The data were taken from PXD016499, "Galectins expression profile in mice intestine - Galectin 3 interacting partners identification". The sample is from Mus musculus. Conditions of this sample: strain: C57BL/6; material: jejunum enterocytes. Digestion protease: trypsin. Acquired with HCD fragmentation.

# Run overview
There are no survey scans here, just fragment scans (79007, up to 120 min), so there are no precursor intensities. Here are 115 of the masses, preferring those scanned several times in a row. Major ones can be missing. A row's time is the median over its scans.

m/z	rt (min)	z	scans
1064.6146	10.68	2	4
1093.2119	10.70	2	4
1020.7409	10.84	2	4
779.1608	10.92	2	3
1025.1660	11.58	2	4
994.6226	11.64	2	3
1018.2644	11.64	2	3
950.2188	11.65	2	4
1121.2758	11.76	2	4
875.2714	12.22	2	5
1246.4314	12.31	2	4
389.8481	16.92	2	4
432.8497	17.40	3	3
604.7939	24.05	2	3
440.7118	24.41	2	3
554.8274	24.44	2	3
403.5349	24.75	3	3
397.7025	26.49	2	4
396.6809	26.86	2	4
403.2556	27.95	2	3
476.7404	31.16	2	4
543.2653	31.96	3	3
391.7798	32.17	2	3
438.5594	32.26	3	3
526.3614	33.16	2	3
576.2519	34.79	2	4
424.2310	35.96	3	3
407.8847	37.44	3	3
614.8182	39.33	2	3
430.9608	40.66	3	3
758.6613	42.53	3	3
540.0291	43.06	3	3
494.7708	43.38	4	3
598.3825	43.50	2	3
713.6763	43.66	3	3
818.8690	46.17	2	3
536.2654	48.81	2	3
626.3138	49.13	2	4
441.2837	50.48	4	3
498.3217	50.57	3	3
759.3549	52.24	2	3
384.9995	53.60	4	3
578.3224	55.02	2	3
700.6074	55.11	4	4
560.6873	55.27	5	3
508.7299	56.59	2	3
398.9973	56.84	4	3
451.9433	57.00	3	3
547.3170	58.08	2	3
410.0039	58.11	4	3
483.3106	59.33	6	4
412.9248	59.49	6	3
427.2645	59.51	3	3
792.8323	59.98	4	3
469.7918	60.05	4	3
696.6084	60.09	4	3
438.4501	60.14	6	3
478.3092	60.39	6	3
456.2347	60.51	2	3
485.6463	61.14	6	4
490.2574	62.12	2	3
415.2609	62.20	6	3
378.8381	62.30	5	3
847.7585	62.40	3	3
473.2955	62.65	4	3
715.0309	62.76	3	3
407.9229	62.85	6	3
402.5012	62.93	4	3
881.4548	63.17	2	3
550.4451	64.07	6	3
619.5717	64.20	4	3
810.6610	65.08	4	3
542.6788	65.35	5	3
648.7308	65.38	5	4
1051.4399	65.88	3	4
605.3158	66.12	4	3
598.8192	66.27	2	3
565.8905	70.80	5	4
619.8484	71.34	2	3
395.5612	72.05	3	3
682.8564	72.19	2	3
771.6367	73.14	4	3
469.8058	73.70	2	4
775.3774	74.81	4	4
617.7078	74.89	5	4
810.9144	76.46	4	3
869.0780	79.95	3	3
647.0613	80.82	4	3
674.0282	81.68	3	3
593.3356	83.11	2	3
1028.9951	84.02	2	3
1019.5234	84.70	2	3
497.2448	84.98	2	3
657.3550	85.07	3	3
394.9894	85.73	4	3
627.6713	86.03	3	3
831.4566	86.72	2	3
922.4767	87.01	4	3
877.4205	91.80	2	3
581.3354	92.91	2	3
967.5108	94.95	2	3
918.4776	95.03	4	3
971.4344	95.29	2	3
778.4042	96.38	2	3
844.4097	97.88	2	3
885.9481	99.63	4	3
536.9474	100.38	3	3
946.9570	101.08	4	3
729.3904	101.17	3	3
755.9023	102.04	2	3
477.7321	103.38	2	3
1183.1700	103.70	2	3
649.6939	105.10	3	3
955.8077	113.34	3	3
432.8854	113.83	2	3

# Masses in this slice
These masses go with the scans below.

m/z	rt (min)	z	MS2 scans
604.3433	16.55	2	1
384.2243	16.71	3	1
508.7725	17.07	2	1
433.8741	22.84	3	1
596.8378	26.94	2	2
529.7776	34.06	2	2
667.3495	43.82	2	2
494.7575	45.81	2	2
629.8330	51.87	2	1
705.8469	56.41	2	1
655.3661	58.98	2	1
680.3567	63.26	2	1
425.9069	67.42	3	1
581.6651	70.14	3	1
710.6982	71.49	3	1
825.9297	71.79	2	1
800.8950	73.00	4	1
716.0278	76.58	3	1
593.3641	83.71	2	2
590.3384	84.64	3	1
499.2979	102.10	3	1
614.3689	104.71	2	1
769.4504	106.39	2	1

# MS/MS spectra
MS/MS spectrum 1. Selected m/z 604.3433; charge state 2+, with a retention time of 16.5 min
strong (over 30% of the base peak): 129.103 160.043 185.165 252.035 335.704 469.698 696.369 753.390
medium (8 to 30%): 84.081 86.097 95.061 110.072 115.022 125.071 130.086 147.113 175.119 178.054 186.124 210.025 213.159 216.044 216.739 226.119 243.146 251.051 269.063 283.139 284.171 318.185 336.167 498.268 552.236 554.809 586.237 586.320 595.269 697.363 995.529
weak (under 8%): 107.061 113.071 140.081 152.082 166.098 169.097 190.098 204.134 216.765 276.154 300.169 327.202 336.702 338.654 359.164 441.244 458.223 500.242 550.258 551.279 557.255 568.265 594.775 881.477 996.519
Proposed sequence: VINK[Carbamidomethyl]PVSEHK
How sure: weak
Also possible: VINKPVSE[Carbamidomethyl]HK - very weak
The fragments leave the site open.
Annotated peaks under the best match: imm(K-NH3) (84.081), imm(L/I) (86.097), imm(H) (110.072), y1-H2O (129.103), y1-NH3 (130.086), y1 (147.113), a2 (185.165), b2 (213.159), y2 (284.171), b3 (327.202), y7(2+) (441.244), y8(2+) (498.268), y4 (500.242), internal-PVSEH (550.258), y9(2+) (554.809), y6 (696.369), y7 (881.477), y8 (995.529)

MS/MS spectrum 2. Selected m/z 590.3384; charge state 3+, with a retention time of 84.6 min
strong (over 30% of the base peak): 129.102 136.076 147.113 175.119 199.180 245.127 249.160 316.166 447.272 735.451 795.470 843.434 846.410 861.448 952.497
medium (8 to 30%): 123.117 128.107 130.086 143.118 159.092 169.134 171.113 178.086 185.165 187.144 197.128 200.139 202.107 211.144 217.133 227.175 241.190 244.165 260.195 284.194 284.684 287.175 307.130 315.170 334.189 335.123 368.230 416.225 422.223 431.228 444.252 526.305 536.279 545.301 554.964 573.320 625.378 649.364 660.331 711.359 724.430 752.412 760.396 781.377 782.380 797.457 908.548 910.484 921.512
Proposed sequence: [Delta:H(2)C(2)]-HGLLPSETIAVVEHIK
How sure: strong
Annotated peaks: y1-H2O (129.102), y1-NH3 (130.086), y1 (147.113), y2 (260.195), internal-GLL (284.194), b3 (334.189), b8-H2O(2+) (422.223), b8(2+) (431.228), b4 (447.272), y4 (526.305), y5 (625.378), y6 (724.430), b7 (760.396), y7 (795.470), b8-H2O (843.434), b8 (861.448), y8 (908.548)

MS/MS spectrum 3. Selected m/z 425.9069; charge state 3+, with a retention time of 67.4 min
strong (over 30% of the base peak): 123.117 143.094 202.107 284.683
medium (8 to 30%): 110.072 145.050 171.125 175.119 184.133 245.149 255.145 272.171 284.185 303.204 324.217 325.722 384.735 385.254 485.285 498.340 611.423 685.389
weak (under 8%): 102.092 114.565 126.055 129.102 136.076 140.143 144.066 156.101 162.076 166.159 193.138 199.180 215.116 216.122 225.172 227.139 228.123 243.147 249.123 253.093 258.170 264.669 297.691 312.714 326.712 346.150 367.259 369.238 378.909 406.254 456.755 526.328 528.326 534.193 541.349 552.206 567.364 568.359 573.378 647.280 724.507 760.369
Proposed sequence: [Acetyl]-EQDHIIIIPR
How sure: moderate
Annotated peaks: imm(H) (110.072), a1 (144.066), y1 (175.119), y2-NH3 (255.145), y2 (272.171), y3 (385.254), y4 (498.340), b4-H2O (534.193), b4 (552.206), y5 (611.423), b5-H2O (647.280), y6 (724.507), b6-H2O (760.369)

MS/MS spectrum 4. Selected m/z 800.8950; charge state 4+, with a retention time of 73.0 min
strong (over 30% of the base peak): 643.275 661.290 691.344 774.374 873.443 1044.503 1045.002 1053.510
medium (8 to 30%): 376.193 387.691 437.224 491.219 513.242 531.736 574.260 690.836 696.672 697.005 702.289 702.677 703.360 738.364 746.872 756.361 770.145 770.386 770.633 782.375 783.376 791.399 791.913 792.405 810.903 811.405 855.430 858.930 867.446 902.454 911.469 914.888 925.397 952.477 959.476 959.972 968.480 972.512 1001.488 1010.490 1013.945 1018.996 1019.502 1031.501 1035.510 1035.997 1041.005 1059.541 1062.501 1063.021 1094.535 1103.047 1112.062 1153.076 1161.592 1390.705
Proposed sequence: QIHEEEIRELQSQISDTSVVLSM[Carbamidomethyl]DNSR
How sure: moderate
Annotated peaks: y3 (376.193), y4 (491.219), y12(2+) (690.836), b11(2+) (703.360), b12-NH3(2+) (738.364), b12(2+) (746.872), y14-NH3(2+) (782.375), b13(2+) (810.903), b13(2+) M+1 (811.405), y22(3+) (855.430), b14-NH3(2+) (858.930), b14(2+) (867.446), b15-NH3(2+) (902.454), b16-H2O(2+) (959.476), b16-NH3(2+) (959.972), b16(2+) (968.480), b17-NH3(2+) (1010.490), b17(2+) (1018.996), b17(2+) M+1 (1019.502), b8 (1035.510), b18-H2O(2+) (1053.510), y9-H2O (1059.541), b18(2+) (1062.501), b19-H2O(2+) (1103.047), b19(2+) (1112.062), b20-NH3(2+) (1153.076), b20(2+) (1161.592)

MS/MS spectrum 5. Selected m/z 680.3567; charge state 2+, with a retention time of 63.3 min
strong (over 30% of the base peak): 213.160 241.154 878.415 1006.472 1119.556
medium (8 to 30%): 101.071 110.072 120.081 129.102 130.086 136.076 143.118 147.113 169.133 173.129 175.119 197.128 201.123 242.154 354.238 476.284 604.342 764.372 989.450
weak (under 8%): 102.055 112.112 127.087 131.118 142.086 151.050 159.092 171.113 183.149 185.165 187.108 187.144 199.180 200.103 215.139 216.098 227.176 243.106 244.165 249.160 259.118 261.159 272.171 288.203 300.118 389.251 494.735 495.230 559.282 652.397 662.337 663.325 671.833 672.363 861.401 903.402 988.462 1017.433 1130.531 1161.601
Proposed sequence: [Delta:H(2)C(2)]-TLIQNC[Carbamidomethyl]GASTIR
How sure: moderate
Annotated peaks: imm(Q) (101.071), y1 (175.119), internal-TI-CO (187.144), internal-TI-H2O (197.128), internal-LI-CO (199.180), a2 (213.160), internal-TI (215.139), internal-GAS (216.098), internal-LI (227.176), b2 (241.154), y2 (288.203), b3 (354.238), y3 (389.251), y4 (476.284), y9-H2O(2+) (494.735), y9-NH3(2+) (495.230), y6 (604.342), y7 (764.372), y8 (878.415), y9-H2O (988.462), y9-NH3 (989.450), y9 (1006.472), y10 (1119.556)

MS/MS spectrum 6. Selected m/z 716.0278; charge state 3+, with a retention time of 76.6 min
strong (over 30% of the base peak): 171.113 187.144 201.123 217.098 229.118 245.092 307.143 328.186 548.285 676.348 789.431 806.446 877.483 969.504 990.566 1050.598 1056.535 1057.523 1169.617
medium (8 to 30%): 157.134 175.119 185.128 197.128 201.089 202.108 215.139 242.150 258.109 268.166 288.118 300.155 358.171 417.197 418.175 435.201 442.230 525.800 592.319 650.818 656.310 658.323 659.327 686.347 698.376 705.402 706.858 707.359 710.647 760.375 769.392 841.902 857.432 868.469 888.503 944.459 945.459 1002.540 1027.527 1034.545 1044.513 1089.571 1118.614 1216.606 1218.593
Proposed sequence: VEVITGEEAESNVLQIQC[Carbamidomethyl]K
How sure: very strong
Annotated peaks: a2 (201.123), b2 (229.118), internal-TGE (288.118), y2 (307.143), b3 (328.186), y3-NH3 (418.175), y3 (435.201), y4 (548.285), y5-NH3 (659.327), y5 (676.348), y6 (789.431), b8 (857.432), y7 (888.503), y8 (1002.540), y9 (1089.571)
Likely interfering peptide: AVEYYFASDASAVIEHTNR [z=3] - b2 (171.113), y1 (175.119), b3 (300.155), y5 (656.310), y6 (769.392), y7 (868.469)

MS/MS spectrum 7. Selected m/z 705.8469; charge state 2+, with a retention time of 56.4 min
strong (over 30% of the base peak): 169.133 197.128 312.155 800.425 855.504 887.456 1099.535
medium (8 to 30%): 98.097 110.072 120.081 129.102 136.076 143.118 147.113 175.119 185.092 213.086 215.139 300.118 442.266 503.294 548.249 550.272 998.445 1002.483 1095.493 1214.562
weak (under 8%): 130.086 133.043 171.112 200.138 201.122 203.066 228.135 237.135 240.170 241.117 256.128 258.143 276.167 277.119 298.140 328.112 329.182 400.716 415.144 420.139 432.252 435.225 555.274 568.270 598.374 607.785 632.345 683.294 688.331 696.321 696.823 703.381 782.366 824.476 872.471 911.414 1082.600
Proposed sequence: [Delta:H(2)C(2)]-AVDPDSPAEASGLR
How sure: moderate
Annotated peaks: internal-GL-CO (143.118), a2 (169.133), internal-GL (171.112), y1 (175.119), internal-SP (185.092), b2 (197.128), internal-DS (203.066), internal-DP (213.086), internal-SPA (256.128), internal-SGL (258.143), internal-PAE (298.140), internal-PDS (300.118), b3 (312.155), internal-DPD (328.112), internal-ASGL (329.182), y8(2+) (400.716), internal-DPDS (415.144), y4 (432.252), y9-H2O(2+) (435.225), y5 (503.294), y11(2+) (550.272), y12(2+) (607.785), y8 (800.425), y9 (887.456), y10 (1002.483), y11 (1099.535), y12 (1214.562)

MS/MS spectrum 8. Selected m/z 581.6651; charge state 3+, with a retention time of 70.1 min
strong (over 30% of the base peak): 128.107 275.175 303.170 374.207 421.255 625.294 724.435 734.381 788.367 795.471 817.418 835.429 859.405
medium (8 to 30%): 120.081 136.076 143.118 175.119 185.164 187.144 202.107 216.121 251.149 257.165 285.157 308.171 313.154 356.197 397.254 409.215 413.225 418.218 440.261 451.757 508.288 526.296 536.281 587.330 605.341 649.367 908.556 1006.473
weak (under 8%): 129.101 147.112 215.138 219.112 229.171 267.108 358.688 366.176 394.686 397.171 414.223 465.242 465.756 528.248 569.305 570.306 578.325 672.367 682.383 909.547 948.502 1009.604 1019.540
Relative to scan 2, this peptide measures about 26.02 Da lighter. Recurring here: that scan's y1, y4, y6, y7 and y8. Shifted by that mass, divided by the ion's charge: that scan's b3 to 308.171, b4 to 421.255, b7 to 734.381, b8 to 835.429, b8(2+) to 418.218.
Proposed sequence: HGLLPSETIAVVEHIK
How sure: very strong
Annotated peaks: y1-H2O (129.101), y1 (147.112), b6(2+) (303.170), b3 (308.171), b7-H2O(2+) (358.688), internal-VEH (366.176), y3 (397.254), b8-H2O(2+) (409.215), b8(2+) (418.218), b4 (421.255), internal-VVEH (465.242), b9-H2O(2+) (465.756), y4-H2O (508.288), y4 (526.296), b6-H2O (587.330), b6 (605.341), y6 (724.435), b7 (734.381), y7 (795.471), b8-H2O (817.418), b8 (835.429), y8 (908.556), b9 (948.502), y9 (1009.604), b10 (1019.540)

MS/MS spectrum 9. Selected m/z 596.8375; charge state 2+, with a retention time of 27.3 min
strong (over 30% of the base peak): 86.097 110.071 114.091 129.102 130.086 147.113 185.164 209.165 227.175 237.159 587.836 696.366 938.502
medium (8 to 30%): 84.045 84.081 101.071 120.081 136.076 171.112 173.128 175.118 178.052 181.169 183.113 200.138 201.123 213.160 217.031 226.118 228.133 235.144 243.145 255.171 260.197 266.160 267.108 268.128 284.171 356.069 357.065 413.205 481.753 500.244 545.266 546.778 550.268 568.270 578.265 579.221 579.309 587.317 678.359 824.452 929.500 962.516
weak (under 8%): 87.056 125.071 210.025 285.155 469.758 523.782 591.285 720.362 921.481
Proposed sequence: [Acetyl]-VINKPVSEHK
How sure: strong
Annotated peaks: imm(E-H2O) (84.045), imm(K-NH3) (84.081), imm(L/I) (86.097), imm(N) (87.056), imm(H) (110.071), a1 (114.091), y1-H2O (129.102), y1-NH3 (130.086), y1 (147.113), internal-IN-CO (200.138), a2 (227.175), internal-IN (228.133), b2-H2O (237.159), internal-NK (243.145), b2 (255.171), y2-H2O (266.160), internal-EH (267.108), y2 (284.171), y8(2+) (469.758), y4 (500.244), b9(2+) (523.782), p-H2O(2+) (587.836), y6-H2O (678.359), y6 (696.366), y7 (824.452), y8-NH3 (921.481), y8 (938.502)

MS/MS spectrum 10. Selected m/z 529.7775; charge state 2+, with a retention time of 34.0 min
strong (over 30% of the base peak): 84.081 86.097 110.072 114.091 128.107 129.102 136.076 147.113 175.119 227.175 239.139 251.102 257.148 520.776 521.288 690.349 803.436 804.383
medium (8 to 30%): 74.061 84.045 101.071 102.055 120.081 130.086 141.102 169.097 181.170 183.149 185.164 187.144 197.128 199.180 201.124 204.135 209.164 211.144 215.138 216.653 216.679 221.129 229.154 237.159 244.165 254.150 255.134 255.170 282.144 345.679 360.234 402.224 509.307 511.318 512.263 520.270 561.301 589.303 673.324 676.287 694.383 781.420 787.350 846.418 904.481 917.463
Proposed sequence: [Acetyl]-VLNEEERK
How sure: strong
Annotated peaks: imm(E-H2O) (84.045), imm(K-NH3) (84.081), imm(L/I) (86.097), imm(E) (102.055), a1 (114.091), y1-H2O (129.102), y1-NH3 (130.086), y1 (147.113), a2 (227.175), b2-H2O (237.159), b2 (255.170), y5(2+) (345.679), p-H2O(2+) (520.776), y4 (561.301), y5-NH3 (673.324), y5 (690.349), y6-NH3 (787.350), y6 (804.383), y7 (917.463)

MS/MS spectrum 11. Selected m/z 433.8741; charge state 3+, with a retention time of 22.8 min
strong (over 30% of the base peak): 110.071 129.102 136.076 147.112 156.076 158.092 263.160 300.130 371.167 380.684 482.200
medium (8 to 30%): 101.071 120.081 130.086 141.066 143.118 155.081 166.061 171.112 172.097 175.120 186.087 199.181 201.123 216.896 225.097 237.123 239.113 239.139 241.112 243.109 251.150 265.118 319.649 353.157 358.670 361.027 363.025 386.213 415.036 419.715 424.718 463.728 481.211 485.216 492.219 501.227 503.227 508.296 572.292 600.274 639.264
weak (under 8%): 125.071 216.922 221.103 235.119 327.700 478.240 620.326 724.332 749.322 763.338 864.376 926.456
Proposed sequence: NAIHTYTQAGSH
How sure: very strong
Annotated peaks: imm(Q) (101.071), imm(H) (110.071), imm(Y) (136.076), y1 (156.076), a2 (158.092), b2 (186.087), internal-HT-H2O (221.103), y2-H2O (225.097), internal-TY-CO (237.123), internal-HT (239.113), y5-H2O(2+) (241.112), y2 (243.109), internal-IH (251.150), internal-TY (265.118), y3 (300.130), y4-H2O (353.157), y4 (371.167), y5-H2O (481.211), y5-NH3 (482.200), y9-H2O(2+) (492.219), y9(2+) (501.227), internal-HTYT (503.227), y6 (600.274), y7 (763.338), y8 (864.376)

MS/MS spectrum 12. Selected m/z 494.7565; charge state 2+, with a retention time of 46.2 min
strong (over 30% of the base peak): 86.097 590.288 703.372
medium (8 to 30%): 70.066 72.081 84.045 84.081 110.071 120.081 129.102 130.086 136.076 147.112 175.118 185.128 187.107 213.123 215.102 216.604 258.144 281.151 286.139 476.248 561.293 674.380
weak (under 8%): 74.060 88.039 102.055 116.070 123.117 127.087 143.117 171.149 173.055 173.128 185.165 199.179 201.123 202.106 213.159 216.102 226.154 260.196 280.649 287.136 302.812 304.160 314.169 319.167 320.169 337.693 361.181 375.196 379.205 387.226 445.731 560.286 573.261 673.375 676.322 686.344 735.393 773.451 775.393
Proposed sequence: DGLLNTAER
How sure: very strong
Annotated peaks: imm(T) (74.060), imm(E-H2O) (84.045), imm(L/I) (86.097), a1 (88.039), imm(E) (102.055), b2 (173.055), y1 (175.118), a3 (258.144), b3 (286.139), y2-NH3 (287.136), y2 (304.160), y3 (375.196), y4 (476.248), y5-NH3 (573.261), y5 (590.288), y6-NH3 (686.344), y6 (703.372)

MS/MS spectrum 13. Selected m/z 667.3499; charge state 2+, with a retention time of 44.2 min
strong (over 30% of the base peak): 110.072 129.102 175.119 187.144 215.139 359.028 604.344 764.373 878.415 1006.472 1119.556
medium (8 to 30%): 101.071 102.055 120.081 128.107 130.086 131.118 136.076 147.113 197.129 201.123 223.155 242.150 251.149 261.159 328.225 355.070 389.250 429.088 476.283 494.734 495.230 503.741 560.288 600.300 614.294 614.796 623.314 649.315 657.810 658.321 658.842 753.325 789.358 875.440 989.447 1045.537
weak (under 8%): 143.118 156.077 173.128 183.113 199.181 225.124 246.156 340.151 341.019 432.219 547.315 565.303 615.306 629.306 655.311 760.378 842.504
Proposed sequence: TLIQNC[Carbamidomethyl]GASTIR
How sure: very strong
Annotated peaks: imm(Q) (101.071), y1 (175.119), a2 (187.144), b2-H2O (197.129), b2 (215.139), internal-IQ (242.150), b3 (328.225), y3 (389.250), y4 (476.283), y9-H2O(2+) (494.734), y9-NH3(2+) (495.230), y9(2+) (503.741), y5 (547.315), y10(2+) (560.288), y6 (604.344), y7 (764.373), y8 (878.415), y9-NH3 (989.447), y9 (1006.472), y10 (1119.556)

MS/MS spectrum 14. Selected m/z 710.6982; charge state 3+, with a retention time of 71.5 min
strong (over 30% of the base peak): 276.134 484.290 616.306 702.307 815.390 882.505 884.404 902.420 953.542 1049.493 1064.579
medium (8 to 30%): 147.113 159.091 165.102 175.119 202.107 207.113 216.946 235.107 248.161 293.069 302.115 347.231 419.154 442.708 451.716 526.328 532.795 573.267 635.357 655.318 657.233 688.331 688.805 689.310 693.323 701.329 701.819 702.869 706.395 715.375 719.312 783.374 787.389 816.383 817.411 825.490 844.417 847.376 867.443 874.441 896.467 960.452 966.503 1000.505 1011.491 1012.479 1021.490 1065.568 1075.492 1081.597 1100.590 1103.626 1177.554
Proposed sequence: ARTDEELSFQAGDLLHVTK
How sure: very strong
Annotated peaks: y1 (147.113), b3(2+) (165.102), internal-SF-CO (207.113), internal-SF (235.107), y2 (248.161), internal-FQ (276.134), y3 (347.231), b8-H2O(2+) (442.708), b8(2+) (451.716), y4 (484.290), y10-NH3(2+) (532.795), b5 (573.267), b13-H2O(2+) (701.819), b6 (702.307), b7 (815.390), y7 (825.490), y8 (882.505), b8-H2O (884.404), b8 (902.420), y9 (953.542), b9 (1049.493), y10-NH3 (1064.579), y10 (1081.597), b10 (1177.554)

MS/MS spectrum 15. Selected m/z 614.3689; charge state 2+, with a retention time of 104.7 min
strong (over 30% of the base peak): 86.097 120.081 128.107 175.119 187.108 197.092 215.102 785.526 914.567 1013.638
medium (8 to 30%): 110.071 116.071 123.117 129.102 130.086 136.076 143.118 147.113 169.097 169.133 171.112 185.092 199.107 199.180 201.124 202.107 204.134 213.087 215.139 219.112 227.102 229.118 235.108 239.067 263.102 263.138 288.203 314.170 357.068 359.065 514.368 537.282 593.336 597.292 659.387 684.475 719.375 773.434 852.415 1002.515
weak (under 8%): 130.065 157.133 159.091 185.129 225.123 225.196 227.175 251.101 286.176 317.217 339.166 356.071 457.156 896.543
Proposed sequence: [Acetyl]-TAVETAVLLLR
How sure: strong
Annotated peaks: imm(L/I) (86.097), a1 (116.071), internal-AV-CO (143.118), internal-AV (171.112), y1 (175.119), a2 (187.108), b2-H2O (197.092), internal-LL-CO (199.180), internal-VE-CO (201.124), b2 (215.102), internal-LL (227.175), internal-VE (229.118), a3 (286.176), y2 (288.203), b3 (314.170), y4 (514.368), b6-H2O (597.292), y6 (684.475), y7 (785.526), y8 (914.567), y9 (1013.638)

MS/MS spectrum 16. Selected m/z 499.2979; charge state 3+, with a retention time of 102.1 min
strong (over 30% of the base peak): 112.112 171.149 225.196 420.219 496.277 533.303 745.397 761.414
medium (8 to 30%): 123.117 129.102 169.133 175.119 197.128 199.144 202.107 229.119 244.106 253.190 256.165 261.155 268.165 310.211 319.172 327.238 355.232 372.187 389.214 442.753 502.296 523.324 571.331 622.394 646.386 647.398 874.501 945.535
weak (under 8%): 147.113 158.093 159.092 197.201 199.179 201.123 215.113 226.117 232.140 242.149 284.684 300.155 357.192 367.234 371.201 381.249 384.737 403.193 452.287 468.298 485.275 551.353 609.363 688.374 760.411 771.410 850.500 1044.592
Proposed sequence: VVGVPVALDLITSGR
How sure: very strong
Annotated peaks: y1-NH3 (158.093), internal-VP-CO (169.133), a2 (171.149), y1 (175.119), internal-VP (197.128), b2 (199.144), internal-LD-CO (201.123), y2-NH3 (215.113), internal-LD (229.119), y2 (232.140), b3 (256.165), internal-PVA (268.165), internal-ALD (300.155), y3 (319.172), a4 (327.238), b4 (355.232), internal-VPVA (367.234), internal-PVAL (381.249), y4-NH3 (403.193), y4 (420.219), b5 (452.287), internal-PVALD (496.277), y5 (533.303), b6 (551.353), y11(2+) (571.331), internal-PVALDL (609.363), b7 (622.394), y6 (646.386), y7 (761.414), b9 (850.500), y8 (874.501), y9 (945.535)

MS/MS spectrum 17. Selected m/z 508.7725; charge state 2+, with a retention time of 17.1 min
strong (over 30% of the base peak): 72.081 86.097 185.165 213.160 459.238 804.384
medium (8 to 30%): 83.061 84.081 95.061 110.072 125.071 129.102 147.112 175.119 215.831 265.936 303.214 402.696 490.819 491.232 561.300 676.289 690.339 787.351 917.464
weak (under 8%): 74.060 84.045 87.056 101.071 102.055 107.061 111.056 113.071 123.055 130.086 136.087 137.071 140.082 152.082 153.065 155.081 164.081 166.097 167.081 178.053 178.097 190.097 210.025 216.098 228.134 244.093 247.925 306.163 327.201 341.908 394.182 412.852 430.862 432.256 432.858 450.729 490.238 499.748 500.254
Relative to scan 10, this peptide measures about 42.01 Da lighter. Recurring here: that scan's y1, y4, y5, y6 and y7. Moved by the same mass: that scan's b2 to 213.160.
Proposed sequence: VLNEEERK
How sure: very strong
Annotated peaks: imm(V) (72.081), imm(E-H2O) (84.045), imm(K-NH3) (84.081), imm(L/I) (86.097), imm(N) (87.056), imm(E) (102.055), y1-H2O (129.102), y1-NH3 (130.086), y1 (147.112), a2 (185.165), b2 (213.160), internal-NE-CO (216.098), internal-LN (228.134), internal-NE (244.093), y2 (303.214), b3 (327.201), y6-NH3(2+) (394.182), y6(2+) (402.696), y3 (432.256), y7-NH3(2+) (450.729), y7(2+) (459.238), p-NH3(2+) (500.254), y4 (561.300), y5 (690.339), y6-NH3 (787.351), y6 (804.384), y7 (917.464)

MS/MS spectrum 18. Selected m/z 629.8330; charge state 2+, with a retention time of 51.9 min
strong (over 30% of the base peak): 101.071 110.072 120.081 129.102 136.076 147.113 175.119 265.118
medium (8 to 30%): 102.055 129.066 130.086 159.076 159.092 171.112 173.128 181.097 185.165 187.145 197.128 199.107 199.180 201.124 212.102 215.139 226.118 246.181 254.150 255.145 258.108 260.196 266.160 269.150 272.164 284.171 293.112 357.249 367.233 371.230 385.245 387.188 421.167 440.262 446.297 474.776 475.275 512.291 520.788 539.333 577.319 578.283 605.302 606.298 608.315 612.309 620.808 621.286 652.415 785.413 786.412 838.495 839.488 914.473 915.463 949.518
Proposed sequence: YEQWIVGVHK
How sure: very strong
Annotated peaks: imm(Q) (101.071), imm(E) (102.055), imm(H) (110.072), y1-H2O (129.102), y1-NH3 (130.086), imm(Y) (136.076), y1 (147.113), imm(W) (159.092), a2 (265.118), y2-H2O (266.160), y2 (284.171), b2 (293.112), b3 (421.167), y4 (440.262), y5 (539.333), y6 (652.415), y7 (838.495), y8-NH3 (949.518)

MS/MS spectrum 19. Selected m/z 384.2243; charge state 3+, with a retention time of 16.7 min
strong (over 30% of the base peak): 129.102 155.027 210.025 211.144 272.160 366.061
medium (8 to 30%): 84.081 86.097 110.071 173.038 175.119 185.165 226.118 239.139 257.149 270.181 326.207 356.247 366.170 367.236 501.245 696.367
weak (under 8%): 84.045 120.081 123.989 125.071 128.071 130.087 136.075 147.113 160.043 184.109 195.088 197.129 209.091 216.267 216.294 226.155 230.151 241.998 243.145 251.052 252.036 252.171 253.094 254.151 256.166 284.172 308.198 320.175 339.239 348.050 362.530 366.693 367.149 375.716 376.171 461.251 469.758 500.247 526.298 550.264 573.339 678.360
Relative to scan 9, the neutral mass is about 42.01 Da lighter. Recurring here: scan 9's y1, y2, y4, y6 and y8(2+).
Proposed sequence: VINKPVSEHK
How sure: very strong
Annotated peaks: imm(E-H2O) (84.045), imm(K-NH3) (84.081), imm(L/I) (86.097), imm(H) (110.071), y1-H2O (129.102), y1-NH3 (130.087), y1 (147.113), a2 (185.165), y2 (284.172), y8(2+) (469.758), y4 (500.247), y9(2+) (526.298), y6-H2O (678.360), y6 (696.367)

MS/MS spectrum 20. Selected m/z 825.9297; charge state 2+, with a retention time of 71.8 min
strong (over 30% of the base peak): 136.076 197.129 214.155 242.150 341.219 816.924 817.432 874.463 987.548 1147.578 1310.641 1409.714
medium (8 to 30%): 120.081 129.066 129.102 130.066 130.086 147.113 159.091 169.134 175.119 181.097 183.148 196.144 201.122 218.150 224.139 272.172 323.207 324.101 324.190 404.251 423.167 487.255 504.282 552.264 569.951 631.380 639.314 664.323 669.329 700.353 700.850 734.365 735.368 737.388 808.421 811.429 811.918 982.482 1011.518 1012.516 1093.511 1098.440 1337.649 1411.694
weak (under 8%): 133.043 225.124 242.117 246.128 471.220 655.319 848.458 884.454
Proposed sequence: QIVYC[Carbamidomethyl]IGGENLSVAK
How sure: very strong
Annotated peaks: y1-H2O (129.102), y1-NH3 (130.086), imm(C(cam)) (133.043), imm(Y) (136.076), y1 (147.113), y2-NH3 (201.122), a2 (214.155), y2 (218.150), b2-H2O (224.139), b2-NH3 (225.124), b2 (242.150), b3-H2O (323.207), internal-YC[Carbamidomethyl] (324.101), b3-NH3 (324.190), b3 (341.219), y4 (404.251), internal-VYC[Carbamidomethyl] (423.167), b4-NH3 (487.255), b4 (504.282), y6 (631.380), p-H2O(2+) (816.924), p-H2O(2+) M+1 (817.432), y9 (874.463), y10 (987.548), y11 (1147.578), y12 (1310.641), y13 (1409.714)

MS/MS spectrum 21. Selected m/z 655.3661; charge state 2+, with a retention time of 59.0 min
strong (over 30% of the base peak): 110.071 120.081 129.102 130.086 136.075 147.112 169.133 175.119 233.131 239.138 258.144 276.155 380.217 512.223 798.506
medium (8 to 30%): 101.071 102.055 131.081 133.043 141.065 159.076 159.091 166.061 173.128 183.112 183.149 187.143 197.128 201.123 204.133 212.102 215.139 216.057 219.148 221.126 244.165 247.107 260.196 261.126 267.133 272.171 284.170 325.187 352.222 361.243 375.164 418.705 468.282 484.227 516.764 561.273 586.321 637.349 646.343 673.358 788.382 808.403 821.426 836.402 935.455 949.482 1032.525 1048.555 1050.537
Proposed sequence: [Delta:H(2)C(2)]-YGQHPNIITLK
How sure: moderate
Annotated peaks: imm(Q) (101.071), imm(H) (110.071), y1-H2O (129.102), y1-NH3 (130.086), imm(Y) (136.075), y1 (147.112), b2 (247.107), y2 (260.196), internal-PNI (325.187), y3 (361.243), b3 (375.164), b7(2+) (418.705), y8(2+) (468.282), a4 (484.227), b4 (512.223), b9-H2O(2+) (516.764), y7 (798.506), a7 (808.403), b7 (836.402), b8 (949.482), b9-H2O (1032.525), b9 (1050.537)

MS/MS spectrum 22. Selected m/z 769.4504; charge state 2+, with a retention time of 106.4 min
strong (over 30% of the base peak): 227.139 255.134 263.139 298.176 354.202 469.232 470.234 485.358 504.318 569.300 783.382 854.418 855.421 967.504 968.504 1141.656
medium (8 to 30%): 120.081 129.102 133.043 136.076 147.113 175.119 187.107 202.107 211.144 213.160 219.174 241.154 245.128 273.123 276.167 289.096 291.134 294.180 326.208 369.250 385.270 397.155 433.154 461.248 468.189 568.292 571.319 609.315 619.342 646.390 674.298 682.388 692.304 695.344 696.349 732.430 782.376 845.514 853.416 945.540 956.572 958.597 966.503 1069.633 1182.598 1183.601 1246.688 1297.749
Proposed sequence: [Acetyl]-VVGVPVALDLITSGR
How sure: weak
Annotated peaks: y1 (175.119), a2 (213.160), b2 (241.154), b3 (298.176), y6 (646.390), y9 (945.540), y11 (1141.656), y13 (1297.749)

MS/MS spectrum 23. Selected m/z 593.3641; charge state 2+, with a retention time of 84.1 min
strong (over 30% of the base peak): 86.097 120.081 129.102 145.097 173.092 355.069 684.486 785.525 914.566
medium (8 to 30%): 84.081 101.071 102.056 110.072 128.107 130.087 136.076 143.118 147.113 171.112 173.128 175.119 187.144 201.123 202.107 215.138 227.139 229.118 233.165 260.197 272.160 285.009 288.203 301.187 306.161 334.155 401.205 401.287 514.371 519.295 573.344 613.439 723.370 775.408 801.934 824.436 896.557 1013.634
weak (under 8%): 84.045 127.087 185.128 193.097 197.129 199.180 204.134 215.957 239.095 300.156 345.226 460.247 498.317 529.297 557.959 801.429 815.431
Compared with scan 15, this peptide measures about 42.01 Da lighter. Recurring here: scan 15's y1, y2, y4, y7, y8 and y9. Shifted by that mass: scan 15's b2 to 173.092, b3 to 272.160.
Proposed sequence: TAVETAVLLLR
How sure: very strong
Annotated peaks: imm(E-H2O) (84.045), imm(L/I) (86.097), imm(E) (102.056), internal-AV-CO (143.118), a2 (145.097), internal-AV (171.112), b2 (173.092), y1 (175.119), internal-VE-CO (201.123), internal-VE (229.118), b3 (272.160), y2 (288.203), internal-AVE (300.156), b4 (401.205), y3 (401.287), y9-H2O(2+) (498.317), y4 (514.371), y5 (613.439), y7 (785.525), y8-H2O (896.557), y8 (914.566), y9 (1013.634)

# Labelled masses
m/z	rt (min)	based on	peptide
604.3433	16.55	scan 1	VINK[Carbamidomethyl]PVSEHK (uncertain)
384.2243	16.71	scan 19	VINKPVSEHK
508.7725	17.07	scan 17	VLNEEERK
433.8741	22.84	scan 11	NAIHTYTQAGSH
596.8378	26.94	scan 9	[Acetyl]-VINKPVSEHK
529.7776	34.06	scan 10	[Acetyl]-VLNEEERK
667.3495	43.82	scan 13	TLIQNC[Carbamidomethyl]GASTIR
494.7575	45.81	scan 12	DGLLNTAER
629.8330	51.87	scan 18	YEQWIVGVHK
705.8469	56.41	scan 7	[Delta:H(2)C(2)]-AVDPDSPAEASGLR (uncertain)
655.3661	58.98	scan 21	[Delta:H(2)C(2)]-YGQHPNIITLK (uncertain)
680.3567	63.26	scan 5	[Delta:H(2)C(2)]-TLIQNC[Carbamidomethyl]GASTIR (uncertain)
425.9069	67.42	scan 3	[Acetyl]-EQDHIIIIPR (uncertain)
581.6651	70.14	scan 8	HGLLPSETIAVVEHIK
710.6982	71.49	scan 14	ARTDEELSFQAGDLLHVTK
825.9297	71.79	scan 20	QIVYC[Carbamidomethyl]IGGENLSVAK
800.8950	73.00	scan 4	QIHEEEIRELQSQISDTSVVLSM[Carbamidomethyl]DNSR (uncertain)
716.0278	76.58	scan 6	VEVITGEEAESNVLQIQC[Carbamidomethyl]K
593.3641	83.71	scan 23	TAVETAVLLLR
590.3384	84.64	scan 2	[Delta:H(2)C(2)]-HGLLPSETIAVVEHIK
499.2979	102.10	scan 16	VVGVPVALDLITSGR
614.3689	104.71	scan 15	[Acetyl]-TAVETAVLLLR
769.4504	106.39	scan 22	[Acetyl]-VVGVPVALDLITSGR (only a guess)